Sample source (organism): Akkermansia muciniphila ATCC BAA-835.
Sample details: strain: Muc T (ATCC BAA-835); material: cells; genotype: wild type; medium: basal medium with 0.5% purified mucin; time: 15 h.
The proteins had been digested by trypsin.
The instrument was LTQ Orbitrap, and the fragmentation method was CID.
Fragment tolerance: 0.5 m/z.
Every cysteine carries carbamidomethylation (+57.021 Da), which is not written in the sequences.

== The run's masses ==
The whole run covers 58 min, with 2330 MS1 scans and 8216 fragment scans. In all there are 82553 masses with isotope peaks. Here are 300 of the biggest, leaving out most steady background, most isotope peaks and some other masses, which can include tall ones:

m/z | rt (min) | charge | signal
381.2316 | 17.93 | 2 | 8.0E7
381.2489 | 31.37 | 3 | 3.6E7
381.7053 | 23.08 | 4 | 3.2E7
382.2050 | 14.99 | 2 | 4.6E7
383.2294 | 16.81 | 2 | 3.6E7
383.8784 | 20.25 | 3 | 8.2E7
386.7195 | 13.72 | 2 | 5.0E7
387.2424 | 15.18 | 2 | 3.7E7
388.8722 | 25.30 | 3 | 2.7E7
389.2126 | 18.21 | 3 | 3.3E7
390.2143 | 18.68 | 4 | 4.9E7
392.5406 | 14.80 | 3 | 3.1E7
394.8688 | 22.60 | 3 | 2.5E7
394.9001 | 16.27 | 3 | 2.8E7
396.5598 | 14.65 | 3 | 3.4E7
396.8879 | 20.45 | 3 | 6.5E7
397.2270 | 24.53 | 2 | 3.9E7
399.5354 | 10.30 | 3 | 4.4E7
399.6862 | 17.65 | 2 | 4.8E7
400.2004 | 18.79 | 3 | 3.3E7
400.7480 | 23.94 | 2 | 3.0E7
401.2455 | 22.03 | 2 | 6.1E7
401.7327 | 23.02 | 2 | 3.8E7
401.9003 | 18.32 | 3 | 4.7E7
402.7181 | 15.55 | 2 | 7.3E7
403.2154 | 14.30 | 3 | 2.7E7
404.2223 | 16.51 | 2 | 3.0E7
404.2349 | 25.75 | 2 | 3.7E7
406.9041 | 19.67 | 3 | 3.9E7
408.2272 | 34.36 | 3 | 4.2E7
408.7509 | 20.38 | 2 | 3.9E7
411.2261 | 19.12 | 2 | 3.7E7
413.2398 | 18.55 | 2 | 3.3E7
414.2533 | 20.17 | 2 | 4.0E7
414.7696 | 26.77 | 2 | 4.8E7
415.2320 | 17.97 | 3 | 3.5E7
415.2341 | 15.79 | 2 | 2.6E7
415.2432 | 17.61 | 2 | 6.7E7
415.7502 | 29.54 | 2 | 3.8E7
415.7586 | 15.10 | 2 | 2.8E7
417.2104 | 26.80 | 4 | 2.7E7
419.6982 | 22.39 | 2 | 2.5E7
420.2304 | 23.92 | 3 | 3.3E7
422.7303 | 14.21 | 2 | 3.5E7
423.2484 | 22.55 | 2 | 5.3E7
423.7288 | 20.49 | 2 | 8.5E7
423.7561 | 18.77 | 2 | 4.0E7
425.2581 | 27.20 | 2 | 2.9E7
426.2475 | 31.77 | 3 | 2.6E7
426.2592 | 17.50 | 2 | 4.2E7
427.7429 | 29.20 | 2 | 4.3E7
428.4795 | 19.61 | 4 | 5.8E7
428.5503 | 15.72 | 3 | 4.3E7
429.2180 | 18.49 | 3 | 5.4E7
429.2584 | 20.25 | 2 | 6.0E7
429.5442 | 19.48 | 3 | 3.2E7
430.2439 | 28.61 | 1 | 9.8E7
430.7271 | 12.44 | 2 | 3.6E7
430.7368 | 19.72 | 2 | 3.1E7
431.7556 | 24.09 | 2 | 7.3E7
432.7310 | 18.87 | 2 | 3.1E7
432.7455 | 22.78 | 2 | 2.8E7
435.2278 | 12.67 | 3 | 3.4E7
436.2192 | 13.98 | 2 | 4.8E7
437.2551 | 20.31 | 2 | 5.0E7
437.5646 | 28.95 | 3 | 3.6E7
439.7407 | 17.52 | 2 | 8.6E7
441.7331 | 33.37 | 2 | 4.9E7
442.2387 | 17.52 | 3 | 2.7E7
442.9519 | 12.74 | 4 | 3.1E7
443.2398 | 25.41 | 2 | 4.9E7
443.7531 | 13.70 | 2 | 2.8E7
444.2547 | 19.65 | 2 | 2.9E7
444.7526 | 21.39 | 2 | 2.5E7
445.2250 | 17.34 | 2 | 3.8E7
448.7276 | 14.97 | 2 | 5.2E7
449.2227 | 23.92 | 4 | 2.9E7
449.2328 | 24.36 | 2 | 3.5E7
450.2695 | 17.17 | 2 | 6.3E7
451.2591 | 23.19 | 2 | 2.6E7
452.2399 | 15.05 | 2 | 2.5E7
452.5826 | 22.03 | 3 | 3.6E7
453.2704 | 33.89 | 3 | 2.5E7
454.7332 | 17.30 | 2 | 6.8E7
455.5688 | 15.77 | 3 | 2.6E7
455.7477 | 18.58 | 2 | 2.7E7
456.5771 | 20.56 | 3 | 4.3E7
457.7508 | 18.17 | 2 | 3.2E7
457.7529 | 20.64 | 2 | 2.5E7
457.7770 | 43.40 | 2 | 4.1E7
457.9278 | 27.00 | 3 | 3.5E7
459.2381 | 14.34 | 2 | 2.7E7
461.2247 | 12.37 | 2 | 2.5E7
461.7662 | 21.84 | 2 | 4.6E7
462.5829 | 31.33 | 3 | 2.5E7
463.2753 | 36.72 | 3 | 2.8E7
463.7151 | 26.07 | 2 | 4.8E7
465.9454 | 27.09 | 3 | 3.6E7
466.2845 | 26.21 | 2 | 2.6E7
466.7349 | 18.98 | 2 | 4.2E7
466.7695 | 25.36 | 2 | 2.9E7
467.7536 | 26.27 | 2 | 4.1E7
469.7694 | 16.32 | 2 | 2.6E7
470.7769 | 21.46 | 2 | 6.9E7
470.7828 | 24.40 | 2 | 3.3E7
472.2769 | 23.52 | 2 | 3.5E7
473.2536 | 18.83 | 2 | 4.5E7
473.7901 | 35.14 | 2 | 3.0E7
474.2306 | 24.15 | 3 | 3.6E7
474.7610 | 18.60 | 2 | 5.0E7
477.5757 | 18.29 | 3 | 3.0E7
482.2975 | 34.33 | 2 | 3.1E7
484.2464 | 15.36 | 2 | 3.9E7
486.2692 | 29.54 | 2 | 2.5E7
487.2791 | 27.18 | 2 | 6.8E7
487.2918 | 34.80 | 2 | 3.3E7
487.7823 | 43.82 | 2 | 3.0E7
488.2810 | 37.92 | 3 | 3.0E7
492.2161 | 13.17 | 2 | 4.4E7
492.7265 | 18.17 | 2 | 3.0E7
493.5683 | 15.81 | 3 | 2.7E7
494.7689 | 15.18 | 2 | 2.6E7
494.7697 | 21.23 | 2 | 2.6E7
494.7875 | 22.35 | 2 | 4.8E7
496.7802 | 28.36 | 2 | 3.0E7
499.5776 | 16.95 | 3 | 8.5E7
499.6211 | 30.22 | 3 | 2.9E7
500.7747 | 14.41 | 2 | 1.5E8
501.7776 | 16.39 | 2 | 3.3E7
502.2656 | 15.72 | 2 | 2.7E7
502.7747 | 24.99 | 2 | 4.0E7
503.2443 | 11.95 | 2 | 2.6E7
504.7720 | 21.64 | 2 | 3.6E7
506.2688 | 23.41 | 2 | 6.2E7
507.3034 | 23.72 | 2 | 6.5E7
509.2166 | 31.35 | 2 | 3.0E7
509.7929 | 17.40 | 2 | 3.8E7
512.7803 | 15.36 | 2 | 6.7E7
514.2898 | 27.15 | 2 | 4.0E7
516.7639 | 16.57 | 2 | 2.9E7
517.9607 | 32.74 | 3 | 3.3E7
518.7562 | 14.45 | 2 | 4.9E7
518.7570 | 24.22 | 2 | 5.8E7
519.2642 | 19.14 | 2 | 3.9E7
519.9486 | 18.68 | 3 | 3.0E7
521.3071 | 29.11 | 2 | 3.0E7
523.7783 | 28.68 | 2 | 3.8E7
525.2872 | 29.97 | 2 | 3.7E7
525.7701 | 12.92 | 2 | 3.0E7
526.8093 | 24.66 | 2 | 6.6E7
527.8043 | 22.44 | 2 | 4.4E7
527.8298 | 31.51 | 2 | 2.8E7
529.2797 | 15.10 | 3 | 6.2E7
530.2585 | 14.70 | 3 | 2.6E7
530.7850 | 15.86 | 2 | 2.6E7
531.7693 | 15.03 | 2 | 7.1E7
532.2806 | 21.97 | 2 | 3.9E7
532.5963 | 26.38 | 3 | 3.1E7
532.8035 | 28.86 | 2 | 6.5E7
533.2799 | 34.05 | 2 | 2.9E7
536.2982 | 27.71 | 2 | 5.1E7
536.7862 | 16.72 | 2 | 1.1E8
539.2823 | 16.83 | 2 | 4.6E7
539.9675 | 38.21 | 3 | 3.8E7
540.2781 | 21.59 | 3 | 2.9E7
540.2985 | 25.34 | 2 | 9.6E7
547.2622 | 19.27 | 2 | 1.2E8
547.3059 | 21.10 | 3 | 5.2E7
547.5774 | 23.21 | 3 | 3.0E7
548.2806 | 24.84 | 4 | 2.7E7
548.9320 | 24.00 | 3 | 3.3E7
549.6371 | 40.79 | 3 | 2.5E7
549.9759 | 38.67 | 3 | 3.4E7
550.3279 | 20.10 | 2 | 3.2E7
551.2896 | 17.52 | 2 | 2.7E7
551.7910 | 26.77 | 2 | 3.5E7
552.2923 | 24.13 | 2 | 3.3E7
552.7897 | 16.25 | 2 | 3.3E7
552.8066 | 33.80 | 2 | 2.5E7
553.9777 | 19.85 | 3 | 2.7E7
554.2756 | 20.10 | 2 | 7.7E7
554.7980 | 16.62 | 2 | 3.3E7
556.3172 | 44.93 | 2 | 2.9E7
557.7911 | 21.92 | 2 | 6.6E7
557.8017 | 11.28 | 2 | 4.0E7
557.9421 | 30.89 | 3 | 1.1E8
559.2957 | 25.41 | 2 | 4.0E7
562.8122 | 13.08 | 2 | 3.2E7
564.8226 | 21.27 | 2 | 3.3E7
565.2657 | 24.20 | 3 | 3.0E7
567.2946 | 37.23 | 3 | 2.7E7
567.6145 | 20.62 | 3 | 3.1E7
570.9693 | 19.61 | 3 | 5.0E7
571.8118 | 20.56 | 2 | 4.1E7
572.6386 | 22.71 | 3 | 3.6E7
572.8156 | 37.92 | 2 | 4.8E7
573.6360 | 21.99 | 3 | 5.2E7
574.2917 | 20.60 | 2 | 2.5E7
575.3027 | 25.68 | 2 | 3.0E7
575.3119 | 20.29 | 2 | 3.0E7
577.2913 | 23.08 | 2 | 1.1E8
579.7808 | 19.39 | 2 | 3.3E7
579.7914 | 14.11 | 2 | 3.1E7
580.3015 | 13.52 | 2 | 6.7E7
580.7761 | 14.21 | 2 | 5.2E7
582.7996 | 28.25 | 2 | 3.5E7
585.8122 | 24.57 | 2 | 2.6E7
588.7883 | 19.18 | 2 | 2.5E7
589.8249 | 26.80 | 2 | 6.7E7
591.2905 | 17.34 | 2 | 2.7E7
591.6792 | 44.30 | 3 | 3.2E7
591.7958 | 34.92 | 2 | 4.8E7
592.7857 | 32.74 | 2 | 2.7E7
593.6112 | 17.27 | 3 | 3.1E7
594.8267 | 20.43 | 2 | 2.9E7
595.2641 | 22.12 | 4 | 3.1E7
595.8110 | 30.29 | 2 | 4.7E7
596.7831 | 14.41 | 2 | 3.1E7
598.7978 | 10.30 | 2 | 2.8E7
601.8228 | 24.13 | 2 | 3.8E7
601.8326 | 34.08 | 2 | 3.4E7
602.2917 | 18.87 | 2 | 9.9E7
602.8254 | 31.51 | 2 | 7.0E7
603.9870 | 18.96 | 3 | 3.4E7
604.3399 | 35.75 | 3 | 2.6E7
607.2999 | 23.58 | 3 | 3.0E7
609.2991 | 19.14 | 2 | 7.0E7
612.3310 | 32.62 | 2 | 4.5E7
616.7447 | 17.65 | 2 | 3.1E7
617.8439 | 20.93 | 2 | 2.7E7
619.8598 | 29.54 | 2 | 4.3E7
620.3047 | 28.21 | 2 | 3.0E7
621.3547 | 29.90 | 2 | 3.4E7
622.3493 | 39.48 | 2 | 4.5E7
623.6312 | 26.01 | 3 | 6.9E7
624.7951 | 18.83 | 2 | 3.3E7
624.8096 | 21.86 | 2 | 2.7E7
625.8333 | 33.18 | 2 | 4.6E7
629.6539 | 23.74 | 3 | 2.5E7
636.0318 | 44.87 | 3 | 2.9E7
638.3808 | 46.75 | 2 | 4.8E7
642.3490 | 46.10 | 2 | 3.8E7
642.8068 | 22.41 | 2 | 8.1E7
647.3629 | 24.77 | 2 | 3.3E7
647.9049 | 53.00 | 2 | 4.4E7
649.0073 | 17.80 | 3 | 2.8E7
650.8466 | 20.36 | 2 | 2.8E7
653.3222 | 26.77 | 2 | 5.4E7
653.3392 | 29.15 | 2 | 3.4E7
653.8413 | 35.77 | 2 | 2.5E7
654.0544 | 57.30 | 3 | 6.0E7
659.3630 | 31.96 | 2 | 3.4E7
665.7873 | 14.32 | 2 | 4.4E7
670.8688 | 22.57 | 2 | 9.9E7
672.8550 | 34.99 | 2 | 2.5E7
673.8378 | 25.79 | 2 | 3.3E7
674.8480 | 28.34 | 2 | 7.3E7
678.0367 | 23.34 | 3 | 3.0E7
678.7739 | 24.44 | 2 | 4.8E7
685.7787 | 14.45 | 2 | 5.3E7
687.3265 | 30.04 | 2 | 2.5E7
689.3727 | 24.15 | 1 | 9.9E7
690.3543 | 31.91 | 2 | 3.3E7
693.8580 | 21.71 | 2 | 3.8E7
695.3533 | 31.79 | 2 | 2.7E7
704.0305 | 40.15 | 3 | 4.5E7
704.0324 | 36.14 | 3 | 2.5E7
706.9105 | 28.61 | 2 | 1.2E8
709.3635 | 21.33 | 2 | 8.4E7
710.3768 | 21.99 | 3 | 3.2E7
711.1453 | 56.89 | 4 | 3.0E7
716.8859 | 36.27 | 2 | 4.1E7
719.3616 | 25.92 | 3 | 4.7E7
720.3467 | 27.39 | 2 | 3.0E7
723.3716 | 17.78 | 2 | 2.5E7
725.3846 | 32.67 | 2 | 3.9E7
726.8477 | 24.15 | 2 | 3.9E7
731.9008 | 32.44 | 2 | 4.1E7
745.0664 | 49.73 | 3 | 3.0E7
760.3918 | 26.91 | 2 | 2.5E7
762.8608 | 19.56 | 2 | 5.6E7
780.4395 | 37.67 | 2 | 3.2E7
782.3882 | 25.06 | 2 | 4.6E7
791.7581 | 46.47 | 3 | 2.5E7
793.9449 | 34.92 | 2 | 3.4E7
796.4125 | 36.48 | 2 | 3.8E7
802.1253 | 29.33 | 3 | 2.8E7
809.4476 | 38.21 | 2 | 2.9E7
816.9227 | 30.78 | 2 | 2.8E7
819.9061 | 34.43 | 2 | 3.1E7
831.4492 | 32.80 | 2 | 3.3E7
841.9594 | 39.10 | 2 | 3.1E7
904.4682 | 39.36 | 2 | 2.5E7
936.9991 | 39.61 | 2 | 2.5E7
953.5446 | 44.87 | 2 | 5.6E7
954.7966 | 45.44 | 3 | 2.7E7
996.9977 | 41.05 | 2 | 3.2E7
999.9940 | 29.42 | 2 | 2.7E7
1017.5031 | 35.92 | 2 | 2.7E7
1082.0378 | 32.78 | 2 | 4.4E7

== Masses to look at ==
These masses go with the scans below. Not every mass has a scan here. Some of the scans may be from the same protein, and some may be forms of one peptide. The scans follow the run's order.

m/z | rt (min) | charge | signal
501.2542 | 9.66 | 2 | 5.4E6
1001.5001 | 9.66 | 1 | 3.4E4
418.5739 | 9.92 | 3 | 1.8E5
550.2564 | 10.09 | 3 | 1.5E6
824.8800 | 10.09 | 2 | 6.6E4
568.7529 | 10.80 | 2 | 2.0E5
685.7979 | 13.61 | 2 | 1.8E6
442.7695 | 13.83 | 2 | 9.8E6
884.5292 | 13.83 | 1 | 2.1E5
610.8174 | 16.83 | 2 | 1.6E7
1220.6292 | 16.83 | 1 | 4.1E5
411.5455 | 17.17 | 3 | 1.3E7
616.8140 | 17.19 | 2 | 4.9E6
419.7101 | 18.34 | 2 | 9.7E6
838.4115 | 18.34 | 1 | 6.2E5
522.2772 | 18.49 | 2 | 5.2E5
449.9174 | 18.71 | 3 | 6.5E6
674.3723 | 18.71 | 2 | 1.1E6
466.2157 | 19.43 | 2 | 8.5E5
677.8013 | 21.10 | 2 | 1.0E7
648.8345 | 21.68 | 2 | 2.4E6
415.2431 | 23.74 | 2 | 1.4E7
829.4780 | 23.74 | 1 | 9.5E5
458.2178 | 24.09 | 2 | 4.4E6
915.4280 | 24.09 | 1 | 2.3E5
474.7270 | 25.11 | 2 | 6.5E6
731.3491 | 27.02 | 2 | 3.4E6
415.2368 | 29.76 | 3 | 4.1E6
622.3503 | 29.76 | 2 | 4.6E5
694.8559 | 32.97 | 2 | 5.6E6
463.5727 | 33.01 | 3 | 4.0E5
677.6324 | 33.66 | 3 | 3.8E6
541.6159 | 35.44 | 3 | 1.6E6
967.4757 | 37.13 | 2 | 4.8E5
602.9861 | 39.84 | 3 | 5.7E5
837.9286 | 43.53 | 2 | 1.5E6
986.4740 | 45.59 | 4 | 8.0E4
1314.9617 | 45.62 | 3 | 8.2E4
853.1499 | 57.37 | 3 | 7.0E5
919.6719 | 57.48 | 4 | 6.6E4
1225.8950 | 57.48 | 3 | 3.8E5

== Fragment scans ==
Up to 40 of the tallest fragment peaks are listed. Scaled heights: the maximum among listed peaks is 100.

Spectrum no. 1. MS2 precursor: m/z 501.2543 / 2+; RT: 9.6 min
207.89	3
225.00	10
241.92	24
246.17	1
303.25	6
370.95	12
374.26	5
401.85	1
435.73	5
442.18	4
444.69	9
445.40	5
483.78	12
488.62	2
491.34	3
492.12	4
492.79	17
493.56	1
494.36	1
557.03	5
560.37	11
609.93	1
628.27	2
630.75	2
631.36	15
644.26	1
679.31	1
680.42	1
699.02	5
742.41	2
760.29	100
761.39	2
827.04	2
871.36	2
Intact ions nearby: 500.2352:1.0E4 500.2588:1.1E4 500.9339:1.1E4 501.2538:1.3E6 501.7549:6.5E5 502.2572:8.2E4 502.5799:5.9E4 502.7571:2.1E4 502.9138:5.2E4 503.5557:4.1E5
Peaks accounted for: 303.25 y3 +GAR; 374.26 y4 +A; 560.37 y6 +DA; 631.36 y7 +A; 760.29 y8 +E; 444.69 y9++ +Q; 241.92 b2 +LQ; 370.95 b3 +E; 442.18 b4 +A; 557.03 b5 +D; 628.27 b6 +A; 435.73 y9-H2O++; 225.00 b2-NH3; 492.12 parent-H2O++; 761.39 y8 isotope
Match: LQEADAAGAR
Certainty: high
Runners-up: n/a
Protein: 2-amino-3-ketobutyrate coenzyme A ligase (kbl, B2ULD3)

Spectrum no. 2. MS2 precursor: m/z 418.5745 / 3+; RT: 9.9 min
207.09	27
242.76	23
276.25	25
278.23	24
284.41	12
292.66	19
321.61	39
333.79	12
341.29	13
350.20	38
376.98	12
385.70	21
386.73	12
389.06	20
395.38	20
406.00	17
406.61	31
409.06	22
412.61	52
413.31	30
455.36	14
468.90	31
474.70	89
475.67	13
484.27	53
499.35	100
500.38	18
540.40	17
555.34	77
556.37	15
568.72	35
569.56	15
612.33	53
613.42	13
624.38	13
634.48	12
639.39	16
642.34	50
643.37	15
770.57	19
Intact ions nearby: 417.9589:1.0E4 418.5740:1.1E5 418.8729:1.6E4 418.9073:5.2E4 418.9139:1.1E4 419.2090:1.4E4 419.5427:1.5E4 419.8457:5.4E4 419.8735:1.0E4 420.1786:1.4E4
Peaks accounted for: 276.25 y2 +TR; 413.31 y3 +H; 484.27 y4 +A; 242.76 y4++; 555.34 y5 +A; 278.23 y5++; 642.34 y6 +S; 321.61 y6++; 499.35 b4; 612.33 b5 +I; 350.20 b6++ +S; 770.57 b7 +A; 385.70 b7++; 540.40 b10++ +AHT; 624.38 y6-H2O; 341.29 b6-H2O++; 376.98 b7-H2O++; 412.61 parent-H2O+++; 500.38 b4 isotope; 556.37 y5 isotope; 613.42 b5 isotope; 643.37 y6 isotope
Match: IRTQISAAHTR
Certainty: high
Runners-up: n/a
Protein: 2-amino-3-ketobutyrate coenzyme A ligase (kbl, B2ULD3)

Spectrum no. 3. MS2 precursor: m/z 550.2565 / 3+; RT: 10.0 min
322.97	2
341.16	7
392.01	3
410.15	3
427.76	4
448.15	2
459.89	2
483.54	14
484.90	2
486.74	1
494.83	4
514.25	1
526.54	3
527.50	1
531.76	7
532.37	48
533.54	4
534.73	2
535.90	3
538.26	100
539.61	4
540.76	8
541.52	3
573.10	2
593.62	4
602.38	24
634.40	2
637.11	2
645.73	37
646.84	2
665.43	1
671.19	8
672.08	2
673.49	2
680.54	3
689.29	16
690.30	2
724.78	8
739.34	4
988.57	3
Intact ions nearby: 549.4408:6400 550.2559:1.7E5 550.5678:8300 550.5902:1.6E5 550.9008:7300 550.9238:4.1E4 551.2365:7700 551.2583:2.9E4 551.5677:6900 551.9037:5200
Peaks accounted for: 988.57 y9; 494.83 y9++; 538.26 y10++ +S; 602.38 y11++ +Q; 645.73 y12++ +S; 689.29 y13++ +S; 724.78 y14++ +A; 483.54 y14+++; 341.16 b4-H2O
Match: EAASSQSPYSGNHSVK
Certainty: fairly high
Runners-up: n/a
Protein: Peptidase M60 domain-containing protein (Amuc_0908, B2UQK5)

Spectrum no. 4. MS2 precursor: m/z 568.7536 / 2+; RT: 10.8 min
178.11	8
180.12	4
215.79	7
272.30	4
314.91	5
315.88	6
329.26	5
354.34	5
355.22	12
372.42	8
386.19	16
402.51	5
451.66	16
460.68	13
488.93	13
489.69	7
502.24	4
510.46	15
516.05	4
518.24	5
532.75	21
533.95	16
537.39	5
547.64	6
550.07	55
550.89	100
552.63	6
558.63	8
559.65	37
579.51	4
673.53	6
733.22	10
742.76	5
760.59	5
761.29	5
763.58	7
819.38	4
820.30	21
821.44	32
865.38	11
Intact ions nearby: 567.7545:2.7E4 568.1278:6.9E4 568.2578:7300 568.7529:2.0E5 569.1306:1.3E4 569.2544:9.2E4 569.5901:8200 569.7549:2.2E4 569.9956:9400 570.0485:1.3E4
Peaks accounted for: 272.30 y2 +PR; 386.19 y3 +N; 673.53 y6 +SSI; 460.68 y8++ +SC; 550.89 b5; 865.38 b8 +SIN; 733.22 b7-H2O; 559.65 parent-H2O++
Match: DTSCSSINPR
Certainty: fairly high
Runners-up: n/a
Protein: Peptidase M60 domain-containing protein (Amuc_0908, B2UQK5)

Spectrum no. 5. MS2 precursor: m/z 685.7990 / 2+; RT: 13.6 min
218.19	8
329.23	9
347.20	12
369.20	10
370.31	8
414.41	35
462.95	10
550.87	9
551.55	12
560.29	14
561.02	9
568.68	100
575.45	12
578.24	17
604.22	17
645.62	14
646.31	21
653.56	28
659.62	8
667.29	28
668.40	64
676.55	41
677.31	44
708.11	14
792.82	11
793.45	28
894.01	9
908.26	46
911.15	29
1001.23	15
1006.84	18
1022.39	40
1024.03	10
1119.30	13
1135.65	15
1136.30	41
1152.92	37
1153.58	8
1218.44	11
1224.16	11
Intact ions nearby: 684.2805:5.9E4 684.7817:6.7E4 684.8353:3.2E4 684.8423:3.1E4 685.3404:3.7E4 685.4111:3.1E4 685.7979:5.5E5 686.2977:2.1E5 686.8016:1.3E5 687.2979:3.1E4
Peaks accounted for: 218.19 y2 +AK; 347.20 y3 +E; 575.45 y5 +DL; 646.31 y6 +A; 793.45 y7 +M(ox); 908.26 y8 +D; 1022.39 y9 +N; 1136.30 y10 +N; 568.68 y10++; 604.22 y11++ +A; 462.95 b4; 578.24 b5 +D; 911.15 b8 +M(ox)AD; 1153.58 b10 +LE; 329.23 y3-H2O; 560.29 b5-H2O; 561.02 b5-NH3; 708.11 b6-NH3; 676.55 parent-H2O++
Match: YANNDM(ox)ADLEAK
Certainty: high
Runners-up: n/a
Protein: 2-amino-3-ketobutyrate coenzyme A ligase (kbl, B2ULD3)

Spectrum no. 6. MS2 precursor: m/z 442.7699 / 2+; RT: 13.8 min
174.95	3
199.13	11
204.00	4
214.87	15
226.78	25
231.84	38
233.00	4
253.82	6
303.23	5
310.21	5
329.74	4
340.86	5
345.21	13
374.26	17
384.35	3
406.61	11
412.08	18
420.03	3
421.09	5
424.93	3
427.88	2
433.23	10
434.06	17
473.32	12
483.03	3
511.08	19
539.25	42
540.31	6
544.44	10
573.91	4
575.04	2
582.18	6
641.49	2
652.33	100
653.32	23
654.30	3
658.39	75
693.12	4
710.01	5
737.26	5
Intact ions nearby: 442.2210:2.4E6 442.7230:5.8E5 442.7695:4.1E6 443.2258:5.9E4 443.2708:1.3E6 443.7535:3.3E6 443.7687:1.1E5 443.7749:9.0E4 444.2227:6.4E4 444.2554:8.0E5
Peaks accounted for: 174.95 y1 +R; 303.23 y2 +Q; 374.26 y3 +A; 473.32 y4 +V; 544.44 y5 +A; 658.39 y6 +N; 329.74 y6++; 412.08 b4; 511.08 b5 +V; 582.18 b6 +A; 199.13 a2
Match: IINAVAQR
Certainty: high
Runners-up: n/a
Protein: Beta-ketoacyl-[acyl-carrier-protein] synthase III (fabH, B2UPJ0)

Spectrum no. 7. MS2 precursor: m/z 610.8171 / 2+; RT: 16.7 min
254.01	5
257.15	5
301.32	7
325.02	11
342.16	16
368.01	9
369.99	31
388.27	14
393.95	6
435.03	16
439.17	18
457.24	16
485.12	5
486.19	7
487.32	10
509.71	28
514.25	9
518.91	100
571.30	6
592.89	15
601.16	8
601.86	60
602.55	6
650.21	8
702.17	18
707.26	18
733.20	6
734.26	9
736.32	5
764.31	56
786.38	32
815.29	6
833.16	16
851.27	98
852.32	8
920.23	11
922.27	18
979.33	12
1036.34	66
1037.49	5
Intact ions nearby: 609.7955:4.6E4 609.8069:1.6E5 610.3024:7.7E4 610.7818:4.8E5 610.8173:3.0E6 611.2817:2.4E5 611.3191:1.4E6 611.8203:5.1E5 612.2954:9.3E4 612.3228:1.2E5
Peaks accounted for: 388.27 y4; 487.32 y5 +V; 650.21 y6 +Y; 707.26 y7 +G; 764.31 y8 +G; 851.27 y9 +S; 922.27 y10 +A; 979.33 y11 +G; 1036.34 y12 +G; 518.91 y12++; 369.99 b5; 457.24 b6 +S; 514.25 b7 +G; 571.30 b8 +G; 734.26 b9 +Y; 833.16 b10 +V; 920.23 b11 +S; 509.71 y12-H2O++; 439.17 b6-H2O; 815.29 b10-H2O; 342.16 a5; 486.19 a7; 601.86 parent-H2O++; 852.32 y9 isotope; 1037.49 y12 isotope
Match: ALGGASGGYVSGPK
Certainty: high
Runners-up: n/a
Protein: 2-amino-3-ketobutyrate coenzyme A ligase (kbl, B2ULD3)

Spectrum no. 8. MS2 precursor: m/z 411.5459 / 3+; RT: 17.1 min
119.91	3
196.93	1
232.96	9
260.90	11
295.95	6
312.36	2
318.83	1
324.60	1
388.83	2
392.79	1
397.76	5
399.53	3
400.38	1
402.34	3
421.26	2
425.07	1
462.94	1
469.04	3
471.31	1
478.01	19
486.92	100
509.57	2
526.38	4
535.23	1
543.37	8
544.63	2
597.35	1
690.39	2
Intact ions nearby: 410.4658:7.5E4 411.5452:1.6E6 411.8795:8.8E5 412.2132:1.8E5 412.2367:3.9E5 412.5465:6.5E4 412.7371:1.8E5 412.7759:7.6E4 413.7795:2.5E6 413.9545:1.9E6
Peaks accounted for: 312.36 y2 +HR; 526.38 y4 +TL; 486.92 y8++; 543.37 y9++ +I; 260.90 b2 +FI; 397.76 y7-H2O++; 478.01 y8-H2O++ or b4
Match: FICGTQTLHR
Certainty: high
Runners-up: n/a
Protein: 2-amino-3-ketobutyrate coenzyme A ligase (kbl, B2ULD3)

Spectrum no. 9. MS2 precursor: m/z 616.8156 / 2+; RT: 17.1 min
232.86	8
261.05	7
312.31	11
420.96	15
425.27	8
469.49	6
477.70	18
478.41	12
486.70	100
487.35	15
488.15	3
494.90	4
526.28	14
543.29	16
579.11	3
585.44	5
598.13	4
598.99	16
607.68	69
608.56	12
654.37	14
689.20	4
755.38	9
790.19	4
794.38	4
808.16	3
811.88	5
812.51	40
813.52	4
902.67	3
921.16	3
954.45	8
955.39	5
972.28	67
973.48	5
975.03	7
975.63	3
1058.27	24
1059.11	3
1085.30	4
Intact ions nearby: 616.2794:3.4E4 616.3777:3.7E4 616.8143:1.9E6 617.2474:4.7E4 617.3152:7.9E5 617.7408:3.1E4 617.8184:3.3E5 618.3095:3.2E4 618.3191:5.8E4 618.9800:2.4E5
The same neutral mass as scan 8, in a different charge state and at about the same time. The peaks in common include scan 8's b2, y2, y4, y8++ and y9++.
Peaks accounted for: 312.31 y2 +HR; 425.27 y3 +L; 526.28 y4 +T; 654.37 y5 +Q; 755.38 y6 +T; 812.51 y7 +G; 972.28 y8 +C; 486.70 y8++; 543.29 y9++ +I; 261.05 b2 +FI; 420.96 b3 +C; 579.11 b5 +GT; 808.16 b7 +QT; 1058.27 b9 +LH; 794.38 y7-H2O; 954.45 y8-H2O; 477.70 y8-H2O++; 689.20 b6-H2O; 790.19 b7-H2O; 607.68 parent-H2O++; 813.52 y7 isotope; 973.48 y8 isotope; 1059.11 b9 isotope
Match: FICGTQTLHR
Certainty: high
Runners-up: n/a
Protein: 2-amino-3-ketobutyrate coenzyme A ligase (kbl, B2ULD3)

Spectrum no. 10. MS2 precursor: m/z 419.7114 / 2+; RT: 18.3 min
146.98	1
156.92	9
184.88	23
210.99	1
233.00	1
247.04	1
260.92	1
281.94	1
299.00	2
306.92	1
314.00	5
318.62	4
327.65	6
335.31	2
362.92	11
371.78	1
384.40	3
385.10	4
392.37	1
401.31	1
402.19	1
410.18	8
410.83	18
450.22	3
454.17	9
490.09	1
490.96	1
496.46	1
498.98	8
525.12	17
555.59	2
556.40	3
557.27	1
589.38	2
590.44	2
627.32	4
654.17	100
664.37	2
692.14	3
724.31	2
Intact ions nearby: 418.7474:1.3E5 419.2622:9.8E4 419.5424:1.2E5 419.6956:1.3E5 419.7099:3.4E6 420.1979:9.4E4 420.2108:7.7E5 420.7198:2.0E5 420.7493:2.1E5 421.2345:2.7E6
Peaks accounted for: 454.17 y3 +FCK; 525.12 y4 +A; 654.17 y5 +E; 327.65 y5++; 184.88 b2 +AI; 314.00 b3 +E; 385.10 b4 +A; 692.14 b6 +FC; 156.92 a2; 410.83 parent-H2O++
Match: AIEAFCK
Certainty: high
Runners-up: n/a
Protein: 2-amino-3-ketobutyrate coenzyme A ligase (kbl, B2ULD3)

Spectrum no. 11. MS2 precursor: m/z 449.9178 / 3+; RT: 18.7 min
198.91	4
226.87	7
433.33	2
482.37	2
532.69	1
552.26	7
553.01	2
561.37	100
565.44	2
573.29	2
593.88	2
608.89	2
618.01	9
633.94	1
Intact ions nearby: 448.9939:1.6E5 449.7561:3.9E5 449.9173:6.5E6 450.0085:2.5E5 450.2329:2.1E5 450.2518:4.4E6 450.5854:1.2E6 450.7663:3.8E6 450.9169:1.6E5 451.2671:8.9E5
Peaks accounted for: 561.37 y10++; 618.01 y11++ +I; 552.26 y10-H2O++
Match: IIGTGSYVPERR
Certainty: fairly high
Runners-up: n/a
Protein: Beta-ketoacyl-[acyl-carrier-protein] synthase III (fabH, B2UPJ0)

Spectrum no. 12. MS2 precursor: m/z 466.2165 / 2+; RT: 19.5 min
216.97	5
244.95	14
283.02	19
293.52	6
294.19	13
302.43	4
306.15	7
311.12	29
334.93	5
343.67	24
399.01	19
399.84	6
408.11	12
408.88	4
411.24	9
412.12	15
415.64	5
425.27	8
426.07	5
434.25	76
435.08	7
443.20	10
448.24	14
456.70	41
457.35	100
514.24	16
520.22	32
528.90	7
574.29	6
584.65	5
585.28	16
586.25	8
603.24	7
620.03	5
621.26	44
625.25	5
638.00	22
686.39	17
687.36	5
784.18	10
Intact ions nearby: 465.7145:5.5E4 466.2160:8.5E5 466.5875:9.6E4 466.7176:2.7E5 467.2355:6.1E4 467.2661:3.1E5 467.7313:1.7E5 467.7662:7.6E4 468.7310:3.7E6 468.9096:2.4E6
Peaks accounted for: 294.19 y2 +FK; 520.22 y4 +PE; 621.26 y5 +T; 784.18 y6 +Y; 311.12 b2 +M(ox)Y; 412.12 b3 +T; 638.00 b5 +PE; 603.24 y5-H2O; 283.02 a2; 457.35 parent-H2O++
Match: M(ox)YTPEFK
Certainty: fairly high
Runners-up: n/a
Protein: 2-amino-3-ketobutyrate coenzyme A ligase (kbl, B2ULD3)

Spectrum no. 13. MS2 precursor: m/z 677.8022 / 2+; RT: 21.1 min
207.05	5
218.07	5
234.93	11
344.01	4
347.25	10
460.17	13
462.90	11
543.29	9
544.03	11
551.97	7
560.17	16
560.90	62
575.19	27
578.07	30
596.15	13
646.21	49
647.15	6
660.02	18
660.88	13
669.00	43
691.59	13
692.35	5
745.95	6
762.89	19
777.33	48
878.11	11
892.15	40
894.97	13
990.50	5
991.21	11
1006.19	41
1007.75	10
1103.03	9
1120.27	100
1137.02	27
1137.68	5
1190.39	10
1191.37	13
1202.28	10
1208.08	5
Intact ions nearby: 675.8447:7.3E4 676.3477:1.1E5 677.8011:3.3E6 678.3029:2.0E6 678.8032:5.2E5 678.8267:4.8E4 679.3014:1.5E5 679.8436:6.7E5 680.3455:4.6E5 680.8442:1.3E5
Relative to scan 5, this peptide measures about 15.99 Da lighter. Shared peaks include scan 5's b4, b5, y2, y3, y5 and y6. Shifted by that mass: scan 5's b8 to 894.97, y7 to 777.33, y8 to 892.15, y9 to 1006.19, y10 to 1120.27.
Peaks accounted for: 218.07 y2 +AK; 347.25 y3 +E; 460.17 y4 +L; 575.19 y5 +D; 646.21 y6 +A; 777.33 y7 +M; 892.15 y8 +D; 1006.19 y9 +N; 1120.27 y10 +N; 1191.37 y11 +A; 596.15 y11++; 234.93 b2 +YA; 462.90 b4 +NN; 578.07 b5 +D; 894.97 b8 +MAD; 560.17 b5-H2O; 878.11 b8-NH3; 991.21 b9-NH3; 1190.39 b11-H2O; 207.05 a2; 560.90 y10++ or b5-NH3; 669.00 parent-H2O++; 647.15 y6 isotope
Match: YANNDMADLEAK
Certainty: high
Runners-up: n/a
Protein: 2-amino-3-ketobutyrate coenzyme A ligase (kbl, B2ULD3)

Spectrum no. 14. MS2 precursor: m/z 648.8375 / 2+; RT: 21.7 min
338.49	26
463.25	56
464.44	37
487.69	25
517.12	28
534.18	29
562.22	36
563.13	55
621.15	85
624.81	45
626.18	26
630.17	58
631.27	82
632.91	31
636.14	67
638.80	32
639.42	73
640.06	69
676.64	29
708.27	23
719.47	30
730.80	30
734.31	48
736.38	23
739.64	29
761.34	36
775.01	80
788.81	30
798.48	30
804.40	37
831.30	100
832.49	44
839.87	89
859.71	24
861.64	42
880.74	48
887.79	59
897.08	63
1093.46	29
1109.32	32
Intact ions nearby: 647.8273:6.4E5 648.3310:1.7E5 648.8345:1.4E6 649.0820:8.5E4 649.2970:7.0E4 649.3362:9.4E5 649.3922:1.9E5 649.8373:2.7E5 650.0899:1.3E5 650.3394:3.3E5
Peaks accounted for: 463.25 y4; 621.15 y6 +GT; 734.31 y7 +I; 563.13 b5; 639.42 parent-H2O++
Match: TAVQYIGTGQMK
Certainty: fairly high
Runners-up: n/a
Protein: Beta-ketoacyl-[acyl-carrier-protein] synthase III (fabH, B2UPJ0)

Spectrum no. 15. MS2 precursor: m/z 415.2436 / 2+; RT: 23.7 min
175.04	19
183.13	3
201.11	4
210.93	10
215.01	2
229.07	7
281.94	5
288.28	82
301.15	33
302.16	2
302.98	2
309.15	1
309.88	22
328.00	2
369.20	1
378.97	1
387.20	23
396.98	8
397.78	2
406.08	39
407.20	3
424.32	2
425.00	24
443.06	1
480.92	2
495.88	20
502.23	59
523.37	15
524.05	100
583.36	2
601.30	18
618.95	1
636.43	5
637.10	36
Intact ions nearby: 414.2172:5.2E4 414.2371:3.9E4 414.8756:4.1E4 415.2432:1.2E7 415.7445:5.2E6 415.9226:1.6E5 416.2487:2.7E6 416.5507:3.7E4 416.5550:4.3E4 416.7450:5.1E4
Peaks accounted for: 175.04 y1 +R; 288.28 y2 +L; 387.20 y3 +V; 502.23 y4 +D; 601.30 y5 +V; 301.15 y5++; 229.07 b2 +EV; 210.93 b2-H2O; 425.00 b4-H2O; 201.11 a2; 406.08 parent-H2O++
Match: EVVDVLR
Certainty: high
Runners-up: n/a
Protein: 2-amino-3-ketobutyrate coenzyme A ligase (kbl, B2ULD3)

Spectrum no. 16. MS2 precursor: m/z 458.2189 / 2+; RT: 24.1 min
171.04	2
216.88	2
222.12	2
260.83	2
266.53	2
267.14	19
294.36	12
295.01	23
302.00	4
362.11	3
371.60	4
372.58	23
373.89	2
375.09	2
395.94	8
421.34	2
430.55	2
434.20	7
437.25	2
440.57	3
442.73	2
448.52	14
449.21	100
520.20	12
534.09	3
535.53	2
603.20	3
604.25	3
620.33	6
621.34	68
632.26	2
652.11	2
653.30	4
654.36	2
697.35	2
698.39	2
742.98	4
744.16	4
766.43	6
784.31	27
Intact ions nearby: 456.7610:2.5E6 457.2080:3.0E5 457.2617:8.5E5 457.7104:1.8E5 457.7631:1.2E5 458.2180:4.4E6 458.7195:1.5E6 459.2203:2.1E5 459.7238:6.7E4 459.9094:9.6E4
Relative to scan 12, this peptide measures about 16.00 Da lighter. Recurring here: scan 12's y2, y4, y5 and y6. Shifted by that mass: scan 12's b2 to 295.01, b3 to 395.94.
Peaks accounted for: 294.36 y2 +FK; 520.20 y4 +PE; 621.34 y5 +T; 784.31 y6 +Y; 295.01 b2 +MY; 395.94 b3 +T; 603.20 y5-H2O; 766.43 y6-H2O; 267.14 a2; 449.21 parent-H2O++
Match: MYTPEFK
Certainty: high
Runners-up: n/a
Protein: 2-amino-3-ketobutyrate coenzyme A ligase (kbl, B2ULD3)

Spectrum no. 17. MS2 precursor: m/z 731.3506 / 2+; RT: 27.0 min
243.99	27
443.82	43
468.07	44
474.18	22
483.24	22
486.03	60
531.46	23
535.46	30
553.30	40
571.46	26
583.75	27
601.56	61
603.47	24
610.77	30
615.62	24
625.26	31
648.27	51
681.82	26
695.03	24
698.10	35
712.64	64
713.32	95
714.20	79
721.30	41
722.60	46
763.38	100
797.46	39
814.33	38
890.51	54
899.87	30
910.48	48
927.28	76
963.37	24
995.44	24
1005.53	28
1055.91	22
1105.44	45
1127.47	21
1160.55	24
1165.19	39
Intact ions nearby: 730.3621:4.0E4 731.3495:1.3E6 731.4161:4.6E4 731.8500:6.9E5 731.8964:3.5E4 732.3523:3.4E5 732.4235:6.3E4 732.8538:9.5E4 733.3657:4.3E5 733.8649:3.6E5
Peaks accounted for: 648.27 y5; 890.51 y7 +NQ; 1105.44 y9 +TN; 553.30 y9++; 243.99 b2 +GW; 814.33 b7; 927.28 b8 +I; 1127.47 b10 +EA; 722.60 parent-H2O++
Match: GWITNNQIEACR
Certainty: high
Runners-up: n/a
Protein: Large ribosomal subunit protein uL16 (rplP, B2UMT2)

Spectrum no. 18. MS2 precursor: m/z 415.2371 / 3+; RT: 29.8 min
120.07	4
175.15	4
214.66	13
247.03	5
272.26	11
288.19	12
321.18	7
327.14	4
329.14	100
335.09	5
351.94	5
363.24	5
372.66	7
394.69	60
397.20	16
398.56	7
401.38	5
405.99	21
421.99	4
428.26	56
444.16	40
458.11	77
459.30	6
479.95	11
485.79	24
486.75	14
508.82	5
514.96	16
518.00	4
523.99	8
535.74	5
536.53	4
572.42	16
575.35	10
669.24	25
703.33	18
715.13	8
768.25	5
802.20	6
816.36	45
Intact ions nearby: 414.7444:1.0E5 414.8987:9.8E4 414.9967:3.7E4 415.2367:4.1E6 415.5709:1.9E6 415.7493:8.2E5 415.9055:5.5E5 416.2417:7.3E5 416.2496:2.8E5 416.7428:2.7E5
Peaks accounted for: 175.15 y1 +R; 272.26 y2 +P; 329.14 y3 +G; 428.26 y4 +V; 214.66 y4++; 575.35 y5 +F; 288.19 y5++; 669.24 b6; 335.09 b6++; 816.36 b7 +F; 458.11 b8++ +V; 535.74 b10++ +GP; 120.07 F immonium
Match: LAHAYLFVGPR
Certainty: high
Runners-up: n/a
Protein: DNA polymerase III subunit gamma/tau (dnaX, B2URG8)

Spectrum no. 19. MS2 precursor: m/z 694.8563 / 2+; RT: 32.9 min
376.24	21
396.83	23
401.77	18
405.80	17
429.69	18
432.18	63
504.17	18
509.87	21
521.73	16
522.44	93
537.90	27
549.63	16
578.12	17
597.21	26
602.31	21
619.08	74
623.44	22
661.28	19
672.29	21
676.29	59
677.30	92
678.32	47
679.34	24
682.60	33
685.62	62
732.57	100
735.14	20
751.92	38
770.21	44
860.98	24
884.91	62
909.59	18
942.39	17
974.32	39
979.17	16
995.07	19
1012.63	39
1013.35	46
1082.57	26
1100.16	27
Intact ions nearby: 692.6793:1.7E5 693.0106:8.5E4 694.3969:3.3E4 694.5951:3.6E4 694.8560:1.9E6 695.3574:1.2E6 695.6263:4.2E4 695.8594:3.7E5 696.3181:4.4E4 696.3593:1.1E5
Peaks accounted for: 504.17 y5; 619.08 y6 +D; 974.32 y9 +LEI; 770.21 b7; 942.39 b9 +DG; 1013.35 b10 +A; 685.62 parent-H2O++
Match: SLDVLEIDGASNR
Certainty: high
Runners-up: n/a
Protein: DNA polymerase III subunit gamma/tau (dnaX, B2URG8)

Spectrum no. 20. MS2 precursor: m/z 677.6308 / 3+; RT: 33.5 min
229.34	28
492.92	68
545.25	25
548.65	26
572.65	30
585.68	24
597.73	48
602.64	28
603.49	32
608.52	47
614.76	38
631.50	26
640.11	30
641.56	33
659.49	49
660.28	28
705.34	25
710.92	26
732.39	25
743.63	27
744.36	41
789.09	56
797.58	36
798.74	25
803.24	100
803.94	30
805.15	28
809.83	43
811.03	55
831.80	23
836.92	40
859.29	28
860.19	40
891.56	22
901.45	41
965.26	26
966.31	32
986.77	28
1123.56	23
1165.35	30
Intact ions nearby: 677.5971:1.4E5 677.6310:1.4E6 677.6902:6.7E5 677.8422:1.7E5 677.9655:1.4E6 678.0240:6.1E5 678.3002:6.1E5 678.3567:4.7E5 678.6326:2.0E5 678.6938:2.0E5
Peaks accounted for: nothing assigned
Match: unknown

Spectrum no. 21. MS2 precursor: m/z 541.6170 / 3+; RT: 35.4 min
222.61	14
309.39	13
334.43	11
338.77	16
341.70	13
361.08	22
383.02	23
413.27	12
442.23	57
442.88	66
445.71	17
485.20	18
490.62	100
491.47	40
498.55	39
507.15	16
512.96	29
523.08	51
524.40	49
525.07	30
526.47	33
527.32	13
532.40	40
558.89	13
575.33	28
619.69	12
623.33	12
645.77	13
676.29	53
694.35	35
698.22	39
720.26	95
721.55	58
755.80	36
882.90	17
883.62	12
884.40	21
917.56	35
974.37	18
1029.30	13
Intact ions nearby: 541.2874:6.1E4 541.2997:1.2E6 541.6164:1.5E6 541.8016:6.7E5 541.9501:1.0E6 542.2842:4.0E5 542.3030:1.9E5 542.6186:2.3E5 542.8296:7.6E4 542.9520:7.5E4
Peaks accounted for: nothing assigned
Match: no confident match

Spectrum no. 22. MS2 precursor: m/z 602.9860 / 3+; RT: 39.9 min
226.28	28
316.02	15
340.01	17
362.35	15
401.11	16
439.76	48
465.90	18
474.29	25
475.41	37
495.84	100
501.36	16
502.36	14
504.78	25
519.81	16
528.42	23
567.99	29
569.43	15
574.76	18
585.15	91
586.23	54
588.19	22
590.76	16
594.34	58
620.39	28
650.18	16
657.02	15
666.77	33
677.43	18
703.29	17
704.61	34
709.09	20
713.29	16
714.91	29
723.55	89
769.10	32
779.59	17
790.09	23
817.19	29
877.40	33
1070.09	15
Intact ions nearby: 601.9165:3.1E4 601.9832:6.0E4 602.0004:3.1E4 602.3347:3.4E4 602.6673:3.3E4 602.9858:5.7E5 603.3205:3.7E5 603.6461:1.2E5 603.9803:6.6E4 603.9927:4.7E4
Peaks accounted for: 362.35 y3 +SQK; 475.41 y4 +L; 465.90 y9++; 877.40 b8; 495.84 b9++ +L; 666.77 b13++; 723.55 b14++ +L; 620.39 y12-H2O++
Match: DHPISPVMLGDAVLSQK
Certainty: fairly high
Runners-up: n/a
Protein: 2-amino-3-ketobutyrate coenzyme A ligase (kbl, B2ULD3)

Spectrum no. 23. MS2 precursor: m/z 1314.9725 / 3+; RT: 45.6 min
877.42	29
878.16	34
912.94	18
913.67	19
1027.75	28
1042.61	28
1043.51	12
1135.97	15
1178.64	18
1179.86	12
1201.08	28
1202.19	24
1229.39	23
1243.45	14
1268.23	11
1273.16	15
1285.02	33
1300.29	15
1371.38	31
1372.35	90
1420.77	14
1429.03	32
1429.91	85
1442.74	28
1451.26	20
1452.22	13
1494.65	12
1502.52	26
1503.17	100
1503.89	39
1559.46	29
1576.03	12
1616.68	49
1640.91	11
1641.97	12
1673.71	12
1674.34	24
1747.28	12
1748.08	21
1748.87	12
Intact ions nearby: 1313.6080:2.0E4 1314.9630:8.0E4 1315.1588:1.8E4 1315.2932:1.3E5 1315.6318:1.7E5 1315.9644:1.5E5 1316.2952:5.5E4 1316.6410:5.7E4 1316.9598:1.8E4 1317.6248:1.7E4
Peaks accounted for: 1042.61 y10; 1300.29 y12 +EE; 877.42 y16++; 912.94 y17++ +A; 1027.75 y19++ +TQ; 1178.64 y22++ +SSQ; 1229.39 y23++ +T; 1371.38 y26++ +TPS; 1429.03 y27++ +D; 1503.17 y28++ +F; 1616.68 y30++ +NL; 1673.71 y31++ +D; 1747.28 y32++ +F; 1243.45 y34+++ +SF; 1451.26 b26++; 1043.51 y10 isotope
Match: TNSFFDNLFDTPSTSSQTQAPVEKEEPAVLSQQSGR
Certainty: fairly high
Runners-up: n/a
Protein: DNA polymerase III subunit gamma/tau (dnaX, B2URG8)

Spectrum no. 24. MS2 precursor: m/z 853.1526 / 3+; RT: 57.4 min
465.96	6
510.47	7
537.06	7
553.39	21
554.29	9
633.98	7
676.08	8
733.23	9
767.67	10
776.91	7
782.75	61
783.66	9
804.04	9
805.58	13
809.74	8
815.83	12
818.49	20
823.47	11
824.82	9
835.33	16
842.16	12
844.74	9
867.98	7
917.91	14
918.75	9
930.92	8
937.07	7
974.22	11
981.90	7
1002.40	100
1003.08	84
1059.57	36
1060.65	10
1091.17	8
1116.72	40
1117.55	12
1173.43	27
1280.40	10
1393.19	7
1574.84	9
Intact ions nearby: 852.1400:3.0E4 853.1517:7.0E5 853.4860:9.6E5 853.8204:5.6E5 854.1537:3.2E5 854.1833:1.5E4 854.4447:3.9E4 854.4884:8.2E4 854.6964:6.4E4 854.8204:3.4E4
Peaks accounted for: 818.49 y15++; 867.98 y16++ +V; 1002.40 y19++ +PAT; 1059.57 y20++ +N; 1116.72 y21++ +N; 1173.43 y22++ +I; 815.83 y23+++ +V; 823.47 b8; 805.58 b8-H2O
Match: LVINNPATVNLDIDAIVNTLVAHK
Certainty: fairly high
Runners-up: n/a
Protein: Outer membrane autotransporter barrel domain protein (Amuc_1283, B2URM3)

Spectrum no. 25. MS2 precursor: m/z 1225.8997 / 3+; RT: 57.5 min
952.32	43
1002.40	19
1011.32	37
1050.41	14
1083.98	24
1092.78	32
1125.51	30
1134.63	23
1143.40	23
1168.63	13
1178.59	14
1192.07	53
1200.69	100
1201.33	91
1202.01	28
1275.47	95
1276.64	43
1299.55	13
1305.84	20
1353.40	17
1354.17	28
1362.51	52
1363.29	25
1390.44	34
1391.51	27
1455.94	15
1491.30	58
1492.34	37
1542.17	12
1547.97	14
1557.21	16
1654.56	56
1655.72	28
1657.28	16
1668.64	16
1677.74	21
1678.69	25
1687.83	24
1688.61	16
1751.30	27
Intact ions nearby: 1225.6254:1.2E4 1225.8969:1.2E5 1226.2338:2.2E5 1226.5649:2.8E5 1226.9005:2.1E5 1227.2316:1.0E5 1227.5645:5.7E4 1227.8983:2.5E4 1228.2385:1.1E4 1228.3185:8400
Peaks accounted for: 952.32 y8; 1275.47 y11 +PLI; 1390.44 y12 +D; 1654.56 y14 +YT; 1687.83 y29++; 1125.51 y29+++; 1168.63 y30+++ +E; 1011.32 b18++; 1092.78 b19++ +Y; 1143.40 b20++ +T; 1200.69 b21++ +D; 1305.84 b23++ +PL; 1362.51 b24++ +I; 1455.94 b26++ +DA; 1491.30 b27++ +A; 1677.74 b30++ +MEI; 1751.30 b31++ +F; 1678.69 y29-H2O++; 1002.40 b18-H2O++; 1083.98 b19-H2O++; 1353.40 b24-H2O++; 1668.64 b30-H2O++; 1192.07 y31+++ or b21-H2O++; 1547.97 b28-NH3++ or b28-H2O++; 1276.64 y11 isotope; 1391.51 y12 isotope; 1655.72 y14 isotope
Match: TAEPVQEASKEENEDNSYYTDPLIDAAMEIFR
Certainty: fairly high
Runners-up: n/a
Protein: DNA polymerase III subunit gamma/tau (dnaX, B2URG8)

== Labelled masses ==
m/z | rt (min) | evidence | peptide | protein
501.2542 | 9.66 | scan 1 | LQEADAAGAR | kbl
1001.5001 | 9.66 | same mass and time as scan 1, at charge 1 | LQEADAAGAR | kbl
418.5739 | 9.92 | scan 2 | IRTQISAAHTR | kbl
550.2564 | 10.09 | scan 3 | EAASSQSPYSGNHSVK | Peptidase M60 domain-containing protein (B2UQK5)
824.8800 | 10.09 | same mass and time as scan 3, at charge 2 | EAASSQSPYSGNHSVK | Peptidase M60 domain-containing protein (B2UQK5)
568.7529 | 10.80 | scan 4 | DTSCSSINPR | Peptidase M60 domain-containing protein (B2UQK5)
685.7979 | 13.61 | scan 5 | YANNDM(ox)ADLEAK | kbl
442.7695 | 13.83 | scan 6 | IINAVAQR | fabH
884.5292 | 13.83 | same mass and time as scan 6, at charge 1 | IINAVAQR | fabH
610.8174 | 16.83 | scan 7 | ALGGASGGYVSGPK | kbl
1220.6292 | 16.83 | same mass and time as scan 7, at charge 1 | ALGGASGGYVSGPK | kbl
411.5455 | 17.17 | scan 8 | FICGTQTLHR | kbl
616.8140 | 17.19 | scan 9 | FICGTQTLHR | kbl
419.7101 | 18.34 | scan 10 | AIEAFCK | kbl
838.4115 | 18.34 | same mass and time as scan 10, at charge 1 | AIEAFCK | kbl
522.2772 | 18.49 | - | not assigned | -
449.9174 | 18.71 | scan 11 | IIGTGSYVPERR | fabH
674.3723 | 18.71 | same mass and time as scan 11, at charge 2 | IIGTGSYVPERR | fabH
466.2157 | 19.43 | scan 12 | M(ox)YTPEFK | kbl
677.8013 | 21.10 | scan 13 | YANNDMADLEAK | kbl
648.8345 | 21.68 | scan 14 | TAVQYIGTGQMK | fabH
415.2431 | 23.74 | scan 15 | EVVDVLR | kbl
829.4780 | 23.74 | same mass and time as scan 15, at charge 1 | EVVDVLR | kbl
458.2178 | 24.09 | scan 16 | MYTPEFK | kbl
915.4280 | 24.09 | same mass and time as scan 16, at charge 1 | MYTPEFK | kbl
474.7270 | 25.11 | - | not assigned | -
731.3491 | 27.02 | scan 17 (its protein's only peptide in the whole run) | GWITNNQIEACR | rplP (rests on one peptide)
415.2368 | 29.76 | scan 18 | LAHAYLFVGPR | dnaX
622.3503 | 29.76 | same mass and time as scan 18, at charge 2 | LAHAYLFVGPR | dnaX
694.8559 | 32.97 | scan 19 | SLDVLEIDGASNR | dnaX
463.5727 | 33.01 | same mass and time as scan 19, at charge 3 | SLDVLEIDGASNR | dnaX
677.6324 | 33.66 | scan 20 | not assigned | -
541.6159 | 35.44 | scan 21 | not assigned | -
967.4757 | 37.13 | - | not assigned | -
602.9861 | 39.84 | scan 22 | DHPISPVMLGDAVLSQK | kbl
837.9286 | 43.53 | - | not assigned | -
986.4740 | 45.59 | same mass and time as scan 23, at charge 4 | TNSFFDNLFDTPSTSSQTQAPVEKEEPAVLSQQSGR | dnaX
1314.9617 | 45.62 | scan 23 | TNSFFDNLFDTPSTSSQTQAPVEKEEPAVLSQQSGR | dnaX
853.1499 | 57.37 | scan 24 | LVINNPATVNLDIDAIVNTLVAHK | Outer membrane autotransporter barrel domain protein (B2URM3)
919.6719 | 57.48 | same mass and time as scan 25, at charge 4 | TAEPVQEASKEENEDNSYYTDPLIDAAMEIFR | dnaX
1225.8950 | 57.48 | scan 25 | TAEPVQEASKEENEDNSYYTDPLIDAAMEIFR | dnaX

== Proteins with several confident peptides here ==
- Scans 1, 2, 5, 7, 8, 9, 10, 12, 13, 15, 16 and 22: 9 peptides of 2-amino-3-ketobutyrate coenzyme A ligase (kbl, B2ULD3). These scans cover residues 1-7, 82-91, 154-175, 246-266, 325-341, 368-378 and 384-390 of its 399 residues.
- Scans 3 and 4: 2 peptides of Peptidase M60 domain-containing protein (Amuc_0908, B2UQK5). These scans cover residues 44-59 and 179-188 of its 747 residues.
- Scans 6, 11 and 14: 3 peptides of Beta-ketoacyl-[acyl-carrier-protein] synthase III (fabH, B2UPJ0). These scans cover residues 16-27, 132-143 and 272-279 of its 339 residues.
- Scans 18, 19, 23 and 25: 4 peptides of DNA polymerase III subunit gamma/tau (dnaX, B2URG8). These scans cover residues 37-47, 87-99, 543-578 and 695-726 of its 732 residues.